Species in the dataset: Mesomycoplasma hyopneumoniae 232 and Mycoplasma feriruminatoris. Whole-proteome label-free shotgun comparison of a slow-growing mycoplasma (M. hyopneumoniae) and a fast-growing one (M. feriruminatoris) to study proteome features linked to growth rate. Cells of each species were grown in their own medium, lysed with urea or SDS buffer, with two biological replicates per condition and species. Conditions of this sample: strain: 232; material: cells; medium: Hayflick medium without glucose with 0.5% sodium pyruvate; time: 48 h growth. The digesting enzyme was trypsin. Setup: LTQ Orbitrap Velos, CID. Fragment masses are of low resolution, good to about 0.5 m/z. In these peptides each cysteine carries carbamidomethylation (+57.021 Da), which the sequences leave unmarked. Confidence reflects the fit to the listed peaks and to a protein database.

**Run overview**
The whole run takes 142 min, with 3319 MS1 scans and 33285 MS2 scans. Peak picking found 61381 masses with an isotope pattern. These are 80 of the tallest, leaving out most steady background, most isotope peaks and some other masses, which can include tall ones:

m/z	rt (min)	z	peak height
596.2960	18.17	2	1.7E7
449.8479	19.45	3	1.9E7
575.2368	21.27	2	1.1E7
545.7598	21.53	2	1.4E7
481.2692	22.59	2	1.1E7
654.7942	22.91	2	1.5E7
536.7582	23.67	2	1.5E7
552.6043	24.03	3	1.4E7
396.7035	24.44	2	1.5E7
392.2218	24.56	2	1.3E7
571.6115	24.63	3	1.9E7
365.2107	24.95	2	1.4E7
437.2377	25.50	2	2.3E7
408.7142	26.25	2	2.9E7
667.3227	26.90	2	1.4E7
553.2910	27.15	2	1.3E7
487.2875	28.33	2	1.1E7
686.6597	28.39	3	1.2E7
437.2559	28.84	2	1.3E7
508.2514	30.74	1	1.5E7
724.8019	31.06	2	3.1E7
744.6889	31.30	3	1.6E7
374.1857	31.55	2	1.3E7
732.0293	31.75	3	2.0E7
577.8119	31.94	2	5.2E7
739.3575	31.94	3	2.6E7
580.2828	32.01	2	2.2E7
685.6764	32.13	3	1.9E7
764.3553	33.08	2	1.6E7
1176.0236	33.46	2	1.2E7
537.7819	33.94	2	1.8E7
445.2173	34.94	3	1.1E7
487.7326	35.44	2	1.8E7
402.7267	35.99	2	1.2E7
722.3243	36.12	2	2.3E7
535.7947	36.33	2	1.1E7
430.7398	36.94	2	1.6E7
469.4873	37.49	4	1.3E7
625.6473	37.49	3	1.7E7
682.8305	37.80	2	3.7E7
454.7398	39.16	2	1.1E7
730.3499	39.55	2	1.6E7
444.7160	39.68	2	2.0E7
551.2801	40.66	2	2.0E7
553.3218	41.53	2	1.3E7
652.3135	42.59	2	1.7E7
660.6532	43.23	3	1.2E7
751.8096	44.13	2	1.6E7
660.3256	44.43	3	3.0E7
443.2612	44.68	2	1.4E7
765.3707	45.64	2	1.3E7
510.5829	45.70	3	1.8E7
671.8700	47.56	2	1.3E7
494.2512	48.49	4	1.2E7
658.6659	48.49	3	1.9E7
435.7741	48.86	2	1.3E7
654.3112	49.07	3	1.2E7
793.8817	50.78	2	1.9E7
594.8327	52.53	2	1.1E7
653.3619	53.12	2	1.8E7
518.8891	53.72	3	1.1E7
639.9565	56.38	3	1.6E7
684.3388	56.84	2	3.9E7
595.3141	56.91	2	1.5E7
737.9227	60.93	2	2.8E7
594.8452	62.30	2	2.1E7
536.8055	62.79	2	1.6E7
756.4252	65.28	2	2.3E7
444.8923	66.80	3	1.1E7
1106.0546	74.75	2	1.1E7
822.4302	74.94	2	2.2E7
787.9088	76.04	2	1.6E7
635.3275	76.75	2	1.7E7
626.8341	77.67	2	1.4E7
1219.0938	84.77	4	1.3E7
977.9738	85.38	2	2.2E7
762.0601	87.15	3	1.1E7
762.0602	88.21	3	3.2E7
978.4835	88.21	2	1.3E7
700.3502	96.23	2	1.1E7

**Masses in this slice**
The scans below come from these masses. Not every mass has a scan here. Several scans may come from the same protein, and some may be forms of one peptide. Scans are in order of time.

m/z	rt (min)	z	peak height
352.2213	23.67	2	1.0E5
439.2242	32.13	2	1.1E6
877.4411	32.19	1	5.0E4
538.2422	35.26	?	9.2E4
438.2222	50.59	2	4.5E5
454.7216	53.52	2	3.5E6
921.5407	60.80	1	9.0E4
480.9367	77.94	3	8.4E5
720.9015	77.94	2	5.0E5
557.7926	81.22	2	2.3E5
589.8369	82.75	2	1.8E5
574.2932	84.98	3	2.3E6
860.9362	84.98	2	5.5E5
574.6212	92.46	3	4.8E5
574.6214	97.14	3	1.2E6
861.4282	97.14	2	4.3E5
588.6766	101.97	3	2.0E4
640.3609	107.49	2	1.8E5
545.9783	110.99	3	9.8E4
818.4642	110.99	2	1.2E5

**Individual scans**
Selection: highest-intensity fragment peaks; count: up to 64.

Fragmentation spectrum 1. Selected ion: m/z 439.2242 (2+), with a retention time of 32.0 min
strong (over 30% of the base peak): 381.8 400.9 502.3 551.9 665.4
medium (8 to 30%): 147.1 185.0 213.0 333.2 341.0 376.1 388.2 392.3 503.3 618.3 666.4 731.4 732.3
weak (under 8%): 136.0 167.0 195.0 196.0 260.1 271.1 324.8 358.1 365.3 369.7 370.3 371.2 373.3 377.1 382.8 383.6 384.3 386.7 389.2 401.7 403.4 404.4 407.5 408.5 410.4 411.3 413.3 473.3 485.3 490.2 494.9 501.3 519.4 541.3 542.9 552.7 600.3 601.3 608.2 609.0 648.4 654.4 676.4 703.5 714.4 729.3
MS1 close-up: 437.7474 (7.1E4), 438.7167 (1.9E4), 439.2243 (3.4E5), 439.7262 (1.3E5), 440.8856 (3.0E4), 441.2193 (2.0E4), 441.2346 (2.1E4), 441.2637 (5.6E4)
Rank 1: DPYNQIK [very high, 99%]
Identified fragments: {"136.0": "Imm-Y", "147.1": "y1", "185.0": "a2", "195.0": "b2-H2O", "213.0": "b2", "260.1": "y2", "333.2": "y5²⁺", "358.1": "b3-H2O", "371.2": "y3-NH3", "376.1": "b3", "377.1": "b3+i", "381.8": "y6²⁺", "388.2": "y3", "389.2": "y3+i", "490.2": "b4", "502.3": "y4", "503.3": "y4+i", "600.3": "b5-H2O", "601.3": "b5-NH3", "618.3": "b5", "648.4": "y5-NH3", "665.4": "y5", "666.4": "y5+i", "731.4": "b6", "732.3": "b6+i"}

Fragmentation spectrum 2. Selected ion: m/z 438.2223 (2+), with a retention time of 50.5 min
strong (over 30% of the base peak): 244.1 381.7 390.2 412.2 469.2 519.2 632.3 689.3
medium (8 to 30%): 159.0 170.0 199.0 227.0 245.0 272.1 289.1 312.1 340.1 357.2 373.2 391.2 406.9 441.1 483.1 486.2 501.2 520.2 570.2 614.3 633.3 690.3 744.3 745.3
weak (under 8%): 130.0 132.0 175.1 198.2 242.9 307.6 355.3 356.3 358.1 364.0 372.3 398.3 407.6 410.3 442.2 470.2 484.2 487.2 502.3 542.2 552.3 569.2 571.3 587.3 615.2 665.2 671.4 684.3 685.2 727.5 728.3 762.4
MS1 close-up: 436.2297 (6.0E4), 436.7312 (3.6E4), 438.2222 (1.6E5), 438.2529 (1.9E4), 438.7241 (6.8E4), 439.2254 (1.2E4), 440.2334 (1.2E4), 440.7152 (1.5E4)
Rank 1: WGLETNR [very high, 99%]
Identified fragments: {"175.1": "y1", "244.1": "b2", "272.1": "y2-NH3", "289.1": "y2", "357.2": "b3", "358.1": "b3+i", "373.2": "y3-NH3", "390.2": "y3", "391.2": "y3+i", "486.2": "b4", "487.2": "b4+i", "501.2": "y4-H2O", "519.2": "y4", "520.2": "y4+i", "569.2": "b5-H2O", "587.3": "b5", "614.3": "y5-H2O", "632.3": "y5", "633.3": "y5+i", "671.4": "y6-H2O", "684.3": "b6-NH3", "689.3": "y6", "690.3": "y6+i"}

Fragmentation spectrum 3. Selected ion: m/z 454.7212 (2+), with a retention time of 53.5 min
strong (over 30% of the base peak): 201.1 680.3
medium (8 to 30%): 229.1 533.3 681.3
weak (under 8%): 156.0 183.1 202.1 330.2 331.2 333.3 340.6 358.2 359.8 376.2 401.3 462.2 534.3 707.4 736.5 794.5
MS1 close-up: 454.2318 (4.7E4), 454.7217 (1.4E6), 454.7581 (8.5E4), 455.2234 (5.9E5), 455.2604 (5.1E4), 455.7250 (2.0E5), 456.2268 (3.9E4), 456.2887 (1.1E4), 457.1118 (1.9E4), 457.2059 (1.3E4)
Rank 1: DIFAEADK [very high, 99%]
Identified fragments: {"201.1": "a2", "229.1": "b2", "333.3": "y3", "340.6": "y6²⁺", "358.2": "b3-H2O", "376.2": "b3", "462.2": "y4", "533.3": "y5", "534.3": "y5+i", "680.3": "y6", "681.3": "y6+i"}

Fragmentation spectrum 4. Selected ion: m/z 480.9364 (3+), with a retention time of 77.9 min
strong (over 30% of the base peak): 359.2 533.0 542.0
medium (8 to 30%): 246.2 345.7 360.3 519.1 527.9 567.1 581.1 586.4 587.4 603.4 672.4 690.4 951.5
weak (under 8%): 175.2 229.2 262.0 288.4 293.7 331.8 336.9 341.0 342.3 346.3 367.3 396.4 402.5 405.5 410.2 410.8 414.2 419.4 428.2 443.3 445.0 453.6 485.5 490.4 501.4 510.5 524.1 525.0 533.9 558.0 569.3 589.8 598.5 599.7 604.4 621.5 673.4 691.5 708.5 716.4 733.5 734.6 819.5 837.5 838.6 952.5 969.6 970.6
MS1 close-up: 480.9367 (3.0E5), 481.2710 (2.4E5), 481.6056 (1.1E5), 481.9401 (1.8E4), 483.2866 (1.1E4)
Rank 1: EIHQLSFNILAR [very high, 99%]
Identified fragments: {"175.2": "y1", "229.2": "y2-NH3", "246.2": "y2", "345.7": "b6-H2O²⁺", "359.2": "y3", "360.3": "y3+i", "367.3": "y6²⁺", "410.8": "y7²⁺", "428.2": "b7²⁺", "533.0": "b9-H2O²⁺", "542.0": "b9²⁺", "586.4": "y5", "587.4": "y5+i", "598.5": "b10²⁺", "603.4": "b5-H2O", "690.4": "b6-H2O", "691.5": "b6-H2O+i", "708.5": "b6", "733.5": "y6", "734.6": "y6+i", "951.5": "b8-H2O", "952.5": "b8-H2O+i", "969.6": "b8", "970.6": "b8+i"}

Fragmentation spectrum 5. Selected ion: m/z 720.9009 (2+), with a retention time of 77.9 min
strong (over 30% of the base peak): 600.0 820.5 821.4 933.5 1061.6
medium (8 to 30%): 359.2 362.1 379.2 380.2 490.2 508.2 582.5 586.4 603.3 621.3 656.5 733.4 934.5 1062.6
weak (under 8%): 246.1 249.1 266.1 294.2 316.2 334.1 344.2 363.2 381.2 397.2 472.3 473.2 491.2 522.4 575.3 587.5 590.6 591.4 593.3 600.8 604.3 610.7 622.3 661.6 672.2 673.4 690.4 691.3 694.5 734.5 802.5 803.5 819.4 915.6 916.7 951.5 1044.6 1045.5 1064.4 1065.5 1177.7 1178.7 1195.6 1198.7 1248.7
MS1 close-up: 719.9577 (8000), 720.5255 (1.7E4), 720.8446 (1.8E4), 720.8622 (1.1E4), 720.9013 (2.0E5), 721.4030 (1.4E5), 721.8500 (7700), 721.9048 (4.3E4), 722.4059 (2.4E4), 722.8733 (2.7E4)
Same neutral mass as scan 4, in a different charge state and at about the same time. Shared peaks include that scan's y2, y3, y5 and y6.
Rank 1: EIHQLSFNILAR [very high, 99%]
Identified fragments: {"246.1": "y2", "359.2": "y3", "362.1": "b3-H2O", "380.2": "b3", "381.2": "b3+i", "472.3": "y4", "490.2": "b4-H2O", "508.2": "b4", "586.4": "y5", "587.5": "y5+i", "593.3": "a5", "600.0": "y10²⁺", "603.3": "b5-H2O", "621.3": "b5", "622.3": "b5+i", "656.5": "y11²⁺", "690.4": "b6-H2O", "733.4": "y6", "734.5": "y6+i", "802.5": "y7-H2O", "820.5": "y7", "821.4": "y7+i", "915.6": "y8-H2O", "933.5": "y8", "934.5": "y8+i", "951.5": "b8-H2O", "1044.6": "y9-NH3", "1045.5": "y9-NH3+i", "1061.6": "y9", "1062.6": "y9+i", "1177.7": "b10-H2O", "1195.6": "b10", "1198.7": "y10", "1248.7": "b11-H2O"}

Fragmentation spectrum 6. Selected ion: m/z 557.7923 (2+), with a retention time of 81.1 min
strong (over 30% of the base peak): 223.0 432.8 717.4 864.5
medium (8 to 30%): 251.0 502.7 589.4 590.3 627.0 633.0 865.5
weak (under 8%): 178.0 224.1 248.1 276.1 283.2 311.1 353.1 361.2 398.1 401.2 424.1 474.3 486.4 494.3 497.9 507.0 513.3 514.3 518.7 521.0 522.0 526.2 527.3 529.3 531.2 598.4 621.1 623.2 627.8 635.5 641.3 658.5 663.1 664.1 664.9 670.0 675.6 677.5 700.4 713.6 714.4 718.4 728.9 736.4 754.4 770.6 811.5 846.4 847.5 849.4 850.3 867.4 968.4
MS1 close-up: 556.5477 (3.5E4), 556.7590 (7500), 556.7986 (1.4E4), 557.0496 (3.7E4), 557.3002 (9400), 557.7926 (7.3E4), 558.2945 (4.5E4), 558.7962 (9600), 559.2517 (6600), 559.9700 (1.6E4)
Rank 1: SYFQDLLTK [very high, 99%]
Identified fragments: {"223.0": "a2", "248.1": "y2", "251.0": "b2", "361.2": "y3", "398.1": "b3", "432.8": "y7²⁺", "474.3": "y4", "514.3": "y8²⁺", "526.2": "b4", "589.4": "y5", "623.2": "b5-H2O", "641.3": "b5", "700.4": "y6-NH3", "717.4": "y6", "718.4": "y6+i", "736.4": "b6-H2O", "754.4": "b6", "846.4": "y7-H2O", "849.4": "b7-H2O", "864.5": "y7", "865.5": "y7+i", "867.4": "b7", "968.4": "b8"}

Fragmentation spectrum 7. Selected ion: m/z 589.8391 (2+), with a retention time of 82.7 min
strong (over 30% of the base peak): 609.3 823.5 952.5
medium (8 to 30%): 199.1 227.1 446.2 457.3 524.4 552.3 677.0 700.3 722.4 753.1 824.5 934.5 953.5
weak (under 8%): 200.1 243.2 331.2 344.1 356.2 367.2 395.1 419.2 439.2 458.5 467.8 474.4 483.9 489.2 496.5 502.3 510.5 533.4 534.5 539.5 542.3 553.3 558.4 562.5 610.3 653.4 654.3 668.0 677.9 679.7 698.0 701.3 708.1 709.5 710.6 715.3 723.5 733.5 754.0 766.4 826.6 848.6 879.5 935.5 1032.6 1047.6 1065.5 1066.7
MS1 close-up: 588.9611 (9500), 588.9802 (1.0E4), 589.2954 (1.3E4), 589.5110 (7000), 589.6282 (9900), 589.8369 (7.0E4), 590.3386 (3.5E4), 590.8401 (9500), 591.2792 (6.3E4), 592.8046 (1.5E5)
Rank 1: ILETLYDLAK [very high, 99%]
Identified fragments: {"199.1": "a2", "227.1": "b2", "331.2": "y3", "356.2": "b3", "439.2": "b4-H2O", "446.2": "y4", "457.3": "b4", "524.4": "y9-H2O²⁺", "542.3": "a5", "552.3": "b5-H2O", "553.3": "b5-H2O+i", "609.3": "y5", "610.3": "y5+i", "722.4": "y6", "723.5": "y6+i", "733.5": "b6", "823.5": "y7", "824.5": "y7+i", "934.5": "y8-H2O", "952.5": "y8", "953.5": "y8+i", "1032.6": "b9", "1047.6": "y9-H2O", "1065.5": "y9", "1066.7": "y9+i"}

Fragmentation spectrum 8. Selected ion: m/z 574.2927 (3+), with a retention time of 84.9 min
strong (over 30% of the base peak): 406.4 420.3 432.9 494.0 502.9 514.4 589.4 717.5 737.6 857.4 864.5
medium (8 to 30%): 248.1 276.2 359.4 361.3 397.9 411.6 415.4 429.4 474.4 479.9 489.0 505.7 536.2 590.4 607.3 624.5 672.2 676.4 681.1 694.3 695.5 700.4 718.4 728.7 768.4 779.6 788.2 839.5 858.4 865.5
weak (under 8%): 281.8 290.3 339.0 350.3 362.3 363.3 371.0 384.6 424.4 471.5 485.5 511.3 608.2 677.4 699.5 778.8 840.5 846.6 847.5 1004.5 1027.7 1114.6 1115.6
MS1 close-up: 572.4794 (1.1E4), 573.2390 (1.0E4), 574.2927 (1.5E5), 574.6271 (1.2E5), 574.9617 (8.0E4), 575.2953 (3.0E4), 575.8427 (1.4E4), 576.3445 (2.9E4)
Against scan 6, this peptide measures about 606.29 Da heavier. Shared peaks include scan 6's y2, y3, y4, y5, y6, y7, y7²⁺ and y8²⁺. Shifted by that mass: scan 6's b2 to 857.4 (b8 here), b3 to 1004.5 (b9 here).
Rank 1: NGHQVASYFQDLLTK [very high, 99%]
Identified fragments: {"248.1": "y2", "359.4": "y6²⁺", "361.3": "y3", "362.3": "y3+i", "420.3": "b8-H2O²⁺", "429.4": "b8²⁺", "432.9": "y7²⁺", "474.4": "y4", "494.0": "b9-H2O²⁺", "502.9": "b9²⁺", "514.4": "y8²⁺", "536.2": "b5", "589.4": "y5", "590.4": "y5+i", "607.3": "b6", "608.2": "b6+i", "624.5": "b11²⁺", "681.1": "b12²⁺", "694.3": "b7", "695.5": "b7+i", "699.5": "y6-H2O", "700.4": "y6-NH3", "717.5": "y6", "718.4": "y6+i", "737.6": "b13²⁺", "788.2": "b14²⁺", "847.5": "y7-NH3", "857.4": "b8", "858.4": "b8+i", "864.5": "y7", "865.5": "y7+i", "1004.5": "b9", "1027.7": "y8", "1114.6": "y9", "1115.6": "y9+i"}

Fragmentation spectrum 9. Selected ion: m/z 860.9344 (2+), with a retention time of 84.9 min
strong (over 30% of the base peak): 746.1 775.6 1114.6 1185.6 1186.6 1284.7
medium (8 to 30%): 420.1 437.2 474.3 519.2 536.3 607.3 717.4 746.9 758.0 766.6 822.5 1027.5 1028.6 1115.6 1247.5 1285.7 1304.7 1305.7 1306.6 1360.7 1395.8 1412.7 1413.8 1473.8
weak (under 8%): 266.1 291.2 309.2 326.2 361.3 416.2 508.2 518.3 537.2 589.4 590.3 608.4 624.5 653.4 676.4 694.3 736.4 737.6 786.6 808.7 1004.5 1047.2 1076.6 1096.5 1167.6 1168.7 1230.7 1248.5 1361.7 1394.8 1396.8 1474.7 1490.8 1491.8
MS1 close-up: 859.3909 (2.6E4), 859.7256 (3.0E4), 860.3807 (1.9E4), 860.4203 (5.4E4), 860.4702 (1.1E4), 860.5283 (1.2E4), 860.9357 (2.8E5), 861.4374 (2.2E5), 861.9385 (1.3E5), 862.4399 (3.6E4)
The same neutral mass as scan 8, in a different charge state and at about the same time. Recurring here: that scan's b6, b7, b9, y3, y4, y6, y8 and y9.
Rank 1: NGHQVASYFQDLLTK [very high, 99%]
Identified fragments: {"291.2": "b3-H2O", "309.2": "b3", "361.3": "y3", "420.1": "b4-NH3", "437.2": "b4", "474.3": "y4", "508.2": "a5", "518.3": "b5-H2O", "519.2": "b5-NH3", "536.3": "b5", "537.2": "b5+i", "607.3": "b6", "608.4": "b6+i", "676.4": "b7-H2O", "694.3": "b7", "717.4": "y6", "766.6": "y13-H2O²⁺", "775.6": "y13²⁺", "1004.5": "b9", "1027.5": "y8", "1028.6": "y8+i", "1096.5": "y9-H2O", "1114.6": "y9", "1115.6": "y9+i", "1167.6": "y10-H2O", "1168.7": "y10-NH3", "1185.6": "y10", "1186.6": "y10+i", "1247.5": "b11", "1248.5": "b11+i", "1284.7": "y11", "1285.7": "y11+i", "1360.7": "b12", "1361.7": "b12+i", "1394.8": "y12-H2O", "1412.7": "y12", "1413.8": "y12+i", "1473.8": "b13", "1474.7": "b13+i"}

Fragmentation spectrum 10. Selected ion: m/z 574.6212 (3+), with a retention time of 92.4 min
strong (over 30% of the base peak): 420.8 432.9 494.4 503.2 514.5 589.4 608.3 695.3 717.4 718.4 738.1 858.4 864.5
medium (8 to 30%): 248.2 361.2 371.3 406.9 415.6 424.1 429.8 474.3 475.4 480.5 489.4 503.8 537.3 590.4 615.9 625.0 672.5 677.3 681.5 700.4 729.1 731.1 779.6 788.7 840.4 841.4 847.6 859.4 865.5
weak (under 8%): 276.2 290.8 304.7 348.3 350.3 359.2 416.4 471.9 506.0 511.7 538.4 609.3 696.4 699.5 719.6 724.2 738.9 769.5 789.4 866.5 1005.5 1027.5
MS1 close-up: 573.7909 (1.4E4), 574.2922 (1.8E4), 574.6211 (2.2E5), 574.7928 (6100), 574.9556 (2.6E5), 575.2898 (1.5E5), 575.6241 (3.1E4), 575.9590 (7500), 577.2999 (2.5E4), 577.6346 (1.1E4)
Against scan 8, this peptide measures about 0.99 Da heavier. Shared peaks include that scan's y4, y5, y6, y6²⁺, y7, y7²⁺, y8 and y8²⁺.
Rank 1: N(deam)GHQVASYFQDLLTK [high, 90%]
Identified fragments: {"248.2": "y2", "304.7": "b6²⁺", "348.3": "b7²⁺", "359.2": "y6²⁺", "361.2": "y3", "420.8": "b8-H2O²⁺", "429.8": "b8²⁺", "432.9": "y7²⁺", "474.3": "y4", "494.4": "b9-H2O²⁺", "503.2": "b9²⁺", "514.5": "y8²⁺", "537.3": "b5", "589.4": "y5", "590.4": "y5+i", "608.3": "b6", "609.3": "b6+i", "615.9": "b11-H2O²⁺", "625.0": "b11²⁺", "672.5": "b12-H2O²⁺", "677.3": "b7-H2O", "681.5": "b12²⁺", "695.3": "b7", "696.4": "b7+i", "699.5": "y6-H2O", "700.4": "y6-NH3", "717.4": "y6", "718.4": "y6+i", "729.1": "b13-H2O²⁺", "738.1": "b13²⁺", "779.6": "b14-H2O²⁺", "788.7": "b14²⁺", "858.4": "b8", "859.4": "b8+i", "864.5": "y7", "865.5": "y7+i", "1005.5": "b9", "1027.5": "y8"}

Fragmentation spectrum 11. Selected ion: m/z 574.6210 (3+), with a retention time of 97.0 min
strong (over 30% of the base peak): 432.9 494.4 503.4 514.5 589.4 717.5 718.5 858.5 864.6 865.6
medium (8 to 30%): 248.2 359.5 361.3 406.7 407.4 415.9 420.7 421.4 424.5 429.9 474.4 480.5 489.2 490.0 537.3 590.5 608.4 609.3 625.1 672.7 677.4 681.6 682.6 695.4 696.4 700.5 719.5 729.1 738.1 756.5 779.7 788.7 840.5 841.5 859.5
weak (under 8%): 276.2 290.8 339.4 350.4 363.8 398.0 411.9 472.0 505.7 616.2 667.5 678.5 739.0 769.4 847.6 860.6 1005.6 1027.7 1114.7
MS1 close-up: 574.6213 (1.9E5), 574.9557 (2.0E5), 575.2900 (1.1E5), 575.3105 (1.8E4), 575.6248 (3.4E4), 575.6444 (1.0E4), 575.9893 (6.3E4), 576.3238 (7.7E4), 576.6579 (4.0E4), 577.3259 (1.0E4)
Same precursor as scan 10, but 5 min later. The peaks in common include that scan's y4, y5, y6, y6²⁺, y7, y7²⁺, y8 and y8²⁺.
Rank 1: N(deam)GHQVASYFQDLLTK [high, 90%]; NGHQ(deam)VASYFQDLLTK [very low, 5%]
The doubt is over which residue is modified.
Identified fragments, assuming the first: {"248.2": "y2", "339.4": "b7-H2O²⁺", "359.5": "y6²⁺", "361.3": "y3", "429.9": "b8²⁺", "432.9": "y7²⁺", "474.4": "y4", "494.4": "b9-H2O²⁺", "503.4": "b9²⁺", "514.5": "y8²⁺", "537.3": "b5", "589.4": "y5", "590.5": "y5+i", "608.4": "b6", "609.3": "b6+i", "625.1": "b11²⁺", "677.4": "b7-H2O", "678.5": "b7-H2O+i", "681.6": "b12²⁺", "695.4": "b7", "696.4": "b7+i", "700.5": "y6-NH3", "717.5": "y6", "718.5": "y6+i", "729.1": "b13-H2O²⁺", "738.1": "b13²⁺", "788.7": "b14²⁺", "840.5": "b8-H2O", "841.5": "b8-H2O+i", "847.6": "y7-NH3", "858.5": "b8", "859.5": "b8+i", "864.6": "y7", "865.6": "y7+i", "1005.6": "b9", "1027.7": "y8", "1114.7": "y9"}

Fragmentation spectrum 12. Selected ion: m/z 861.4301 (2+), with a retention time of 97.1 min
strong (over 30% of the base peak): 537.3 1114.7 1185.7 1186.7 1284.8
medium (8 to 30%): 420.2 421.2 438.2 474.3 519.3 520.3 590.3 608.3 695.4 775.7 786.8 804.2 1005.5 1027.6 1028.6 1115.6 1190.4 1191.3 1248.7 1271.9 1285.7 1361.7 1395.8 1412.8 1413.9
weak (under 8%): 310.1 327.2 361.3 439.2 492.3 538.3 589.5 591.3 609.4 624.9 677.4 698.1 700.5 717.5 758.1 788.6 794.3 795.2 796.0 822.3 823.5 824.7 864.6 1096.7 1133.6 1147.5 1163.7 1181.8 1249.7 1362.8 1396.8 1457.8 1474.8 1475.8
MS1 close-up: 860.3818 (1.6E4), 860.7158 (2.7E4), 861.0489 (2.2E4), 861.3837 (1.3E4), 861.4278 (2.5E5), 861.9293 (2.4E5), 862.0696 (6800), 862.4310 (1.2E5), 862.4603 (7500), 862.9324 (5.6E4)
The same neutral mass as scan 10, at another charge, but 5 min later. Recurring here: that scan's b7, b9, y3, y4, y5, y6, y7 and y8.
Rank 1: N(deam)GHQVASYFQDLLTK [high, 90%]
Identified fragments: {"310.1": "b3", "361.3": "y3", "420.2": "b4-H2O", "438.2": "b4", "439.2": "b4+i", "474.3": "y4", "519.3": "b5-H2O", "520.3": "b5-NH3", "537.3": "b5", "538.3": "b5+i", "589.5": "y5", "590.3": "b6-H2O", "608.3": "b6", "609.4": "b6+i", "677.4": "b7-H2O", "695.4": "b7", "700.5": "y6-NH3", "717.5": "y6", "775.7": "y13²⁺", "804.2": "y14²⁺", "864.6": "y7", "1005.5": "b9", "1027.6": "y8", "1028.6": "y8+i", "1096.7": "y9-H2O", "1114.7": "y9", "1133.6": "b10", "1185.7": "y10", "1186.7": "y10+i", "1248.7": "b11", "1249.7": "b11+i", "1284.8": "y11", "1285.7": "y11+i", "1361.7": "b12", "1362.8": "b12+i", "1395.8": "y12-NH3", "1396.8": "y12-NH3+i", "1412.8": "y12", "1413.9": "y12+i", "1457.8": "b13-NH3", "1474.8": "b13", "1475.8": "b13+i"}

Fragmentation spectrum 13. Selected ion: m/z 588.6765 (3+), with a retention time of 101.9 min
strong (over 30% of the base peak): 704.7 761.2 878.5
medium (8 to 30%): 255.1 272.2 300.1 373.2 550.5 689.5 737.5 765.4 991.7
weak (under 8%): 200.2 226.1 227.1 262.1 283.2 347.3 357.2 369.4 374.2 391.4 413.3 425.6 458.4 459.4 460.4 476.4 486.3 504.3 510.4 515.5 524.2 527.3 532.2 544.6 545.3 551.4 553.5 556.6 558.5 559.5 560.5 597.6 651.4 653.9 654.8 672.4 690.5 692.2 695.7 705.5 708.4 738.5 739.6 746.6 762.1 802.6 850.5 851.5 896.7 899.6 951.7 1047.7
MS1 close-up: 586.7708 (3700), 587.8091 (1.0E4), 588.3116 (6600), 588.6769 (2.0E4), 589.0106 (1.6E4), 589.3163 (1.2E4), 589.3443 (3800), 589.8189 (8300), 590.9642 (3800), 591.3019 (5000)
Rank 1: DKLTILETLYDLAKK [high, 95%]
Identified fragments: {"357.2": "b3", "476.4": "y8²⁺", "550.5": "y14³⁺", "597.6": "y10²⁺", "704.7": "y12²⁺", "737.5": "y6", "738.5": "y6+i", "761.2": "y13²⁺", "850.5": "y7", "851.5": "y7+i", "951.7": "y8"}

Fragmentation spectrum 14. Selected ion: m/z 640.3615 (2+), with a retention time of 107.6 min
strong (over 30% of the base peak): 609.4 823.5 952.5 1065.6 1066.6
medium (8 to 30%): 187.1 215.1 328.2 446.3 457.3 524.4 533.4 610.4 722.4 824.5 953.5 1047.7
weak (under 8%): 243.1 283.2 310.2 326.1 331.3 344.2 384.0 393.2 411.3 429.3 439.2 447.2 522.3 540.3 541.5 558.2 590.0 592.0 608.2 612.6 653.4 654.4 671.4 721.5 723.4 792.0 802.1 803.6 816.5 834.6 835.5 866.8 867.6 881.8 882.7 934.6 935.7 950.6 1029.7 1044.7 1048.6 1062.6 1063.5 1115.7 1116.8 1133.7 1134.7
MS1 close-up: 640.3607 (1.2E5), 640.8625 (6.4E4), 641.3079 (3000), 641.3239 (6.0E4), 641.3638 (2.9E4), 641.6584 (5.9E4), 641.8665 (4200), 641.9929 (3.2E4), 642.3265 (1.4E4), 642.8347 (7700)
Relative to scan 7, the neutral mass is about 101.04 Da heavier. Recurring here: scan 7's y3, y4, y5, y6, y7, y8 and y9. Moved by the same mass: scan 7's b2 to 328.2 (b3 here), b3 to 457.3 (b4 here), b4 to 558.2 (b5 here), b6 to 834.6 (b7 here), b9 to 1133.7 (b10 here).
Rank 1: TILETLYDLAK [very high, 99%]
Identified fragments: {"187.1": "a2", "215.1": "b2", "328.2": "b3", "331.3": "y3", "446.3": "y4", "447.2": "y4+i", "457.3": "b4", "524.4": "y9-H2O²⁺", "533.4": "y9²⁺", "540.3": "b5-H2O", "541.5": "b5-H2O+i", "558.2": "b5", "609.4": "y5", "610.4": "y5+i", "653.4": "b6-H2O", "654.4": "b6-H2O+i", "671.4": "b6", "722.4": "y6", "723.4": "y6+i", "816.5": "b7-H2O", "823.5": "y7", "824.5": "y7+i", "834.6": "b7", "835.5": "b7+i", "934.6": "y8-H2O", "935.7": "y8-H2O+i", "952.5": "y8", "953.5": "y8+i", "1062.6": "b9", "1065.6": "y9", "1066.6": "y9+i", "1133.7": "b10", "1134.7": "b10+i"}

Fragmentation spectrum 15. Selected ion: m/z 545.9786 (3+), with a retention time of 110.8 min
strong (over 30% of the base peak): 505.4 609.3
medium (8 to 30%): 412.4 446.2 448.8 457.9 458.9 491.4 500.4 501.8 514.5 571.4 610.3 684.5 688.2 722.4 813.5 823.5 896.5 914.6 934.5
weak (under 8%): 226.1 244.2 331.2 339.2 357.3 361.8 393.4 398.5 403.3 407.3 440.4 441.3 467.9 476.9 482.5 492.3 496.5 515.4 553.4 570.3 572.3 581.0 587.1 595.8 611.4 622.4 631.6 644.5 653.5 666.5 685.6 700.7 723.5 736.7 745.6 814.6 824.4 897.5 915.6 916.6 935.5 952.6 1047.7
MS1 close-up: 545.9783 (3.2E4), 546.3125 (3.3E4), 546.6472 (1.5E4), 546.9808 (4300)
Against scan 13, the neutral mass is about 128.09 Da lighter. The peaks in common include scan 13's b3. Shifted by that mass, divided by the ion's charge: that scan's y6 to 609.3 (y5 here), y7 to 722.4 (y6 here), y8 to 823.5 (y7 here), y8²⁺ to 412.4 (y7²⁺ here).
Rank 1: DKLTILETLYDLAK [very high, 99%]
Identified fragments: {"244.2": "b2", "331.2": "y3", "339.2": "b3-H2O", "357.3": "b3", "407.3": "b7²⁺", "412.4": "y7²⁺", "440.4": "b4-H2O", "446.2": "y4", "448.8": "b8-H2O²⁺", "457.9": "b8²⁺", "476.9": "y8²⁺", "505.4": "b9-H2O²⁺", "514.5": "b9²⁺", "553.4": "b5-H2O", "571.4": "b5", "572.3": "b5+i", "609.3": "y5", "610.3": "y5+i", "653.5": "b11²⁺", "666.5": "b6-H2O", "684.5": "b6", "685.6": "b6+i", "722.4": "y6", "723.5": "y6+i", "813.5": "b7", "814.6": "b7+i", "823.5": "y7", "824.4": "y7+i", "896.5": "b8-H2O", "914.6": "b8", "915.6": "b8+i", "934.5": "y8-H2O", "952.6": "y8"}

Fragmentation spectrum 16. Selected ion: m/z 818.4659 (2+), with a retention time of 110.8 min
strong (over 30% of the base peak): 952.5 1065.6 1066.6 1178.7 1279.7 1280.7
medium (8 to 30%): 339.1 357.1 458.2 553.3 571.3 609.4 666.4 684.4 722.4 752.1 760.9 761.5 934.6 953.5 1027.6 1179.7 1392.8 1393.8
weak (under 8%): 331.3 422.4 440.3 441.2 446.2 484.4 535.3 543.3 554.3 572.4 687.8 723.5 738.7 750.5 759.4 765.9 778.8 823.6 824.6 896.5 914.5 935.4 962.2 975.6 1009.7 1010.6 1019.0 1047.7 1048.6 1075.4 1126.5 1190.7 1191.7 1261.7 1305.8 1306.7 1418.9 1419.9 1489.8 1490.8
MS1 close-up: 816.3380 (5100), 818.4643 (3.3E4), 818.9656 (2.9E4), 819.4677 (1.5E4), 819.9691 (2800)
The same neutral mass as scan 15, in a different charge state and at about the same time. The peaks in common include scan 15's b6, b8, y3, y4, y5, y6, y7 and y8.
Rank 1: DKLTILETLYDLAK [very high, 99%]
Identified fragments: {"331.3": "y3", "339.1": "b3-H2O", "357.1": "b3", "440.3": "b4-H2O", "446.2": "y4", "458.2": "b4", "543.3": "a5", "553.3": "b5-H2O", "571.3": "b5", "572.4": "b5+i", "609.4": "y5", "666.4": "b6-H2O", "684.4": "b6", "722.4": "y6", "723.5": "y6+i", "752.1": "y13-H2O²⁺", "760.9": "y13²⁺", "823.6": "y7", "824.6": "y7+i", "896.5": "b8-H2O", "914.5": "b8", "934.6": "y8-H2O", "952.5": "y8", "953.5": "y8+i", "1009.7": "b9-H2O", "1027.6": "b9", "1047.7": "y9-H2O", "1065.6": "y9", "1066.6": "y9+i", "1178.7": "y10", "1179.7": "y10+i", "1190.7": "b10", "1191.7": "b10+i", "1261.7": "y11-H2O", "1279.7": "y11", "1280.7": "y11+i", "1305.8": "b11", "1306.7": "b11+i", "1392.8": "y12", "1393.8": "y12+i", "1418.9": "b12", "1419.9": "b12+i", "1489.8": "b13", "1490.8": "b13+i"}

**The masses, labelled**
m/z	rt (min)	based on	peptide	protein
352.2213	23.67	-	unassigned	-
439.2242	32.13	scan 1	DPYNQIK	P97
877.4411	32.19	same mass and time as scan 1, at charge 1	DPYNQIK	P97
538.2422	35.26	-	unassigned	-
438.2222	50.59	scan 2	WGLETNR	P97
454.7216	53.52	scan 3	DIFAEADK	P97
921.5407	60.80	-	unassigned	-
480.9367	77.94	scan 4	EIHQLSFNILAR	P97
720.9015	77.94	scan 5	EIHQLSFNILAR	P97
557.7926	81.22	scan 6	SYFQDLLTK	P97
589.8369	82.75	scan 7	ILETLYDLAK	P97
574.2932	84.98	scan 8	NGHQVASYFQDLLTK	P97
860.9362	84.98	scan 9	NGHQVASYFQDLLTK	P97
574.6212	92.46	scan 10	N(deam)GHQVASYFQDLLTK	P97
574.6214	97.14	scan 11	N(deam)GHQVASYFQDLLTK (site uncertain)	P97
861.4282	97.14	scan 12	N(deam)GHQVASYFQDLLTK	P97
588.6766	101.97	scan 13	DKLTILETLYDLAKK	P97
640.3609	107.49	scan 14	TILETLYDLAK	P97
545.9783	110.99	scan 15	DKLTILETLYDLAK	P97
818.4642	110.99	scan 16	DKLTILETLYDLAK	P97

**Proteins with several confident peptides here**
- Scans 1, 2, 3, 4, 5, 6, 7, 8, 9, 10, 11, 12, 13, 14, 15 and 16: 10 peptides of Protein p97 cilium adhesin (P97, Q601L9, Mesomycoplasma hyopneumoniae). These scans cover residues 598-634, 647-654 and 664-682 of its 1108 residues.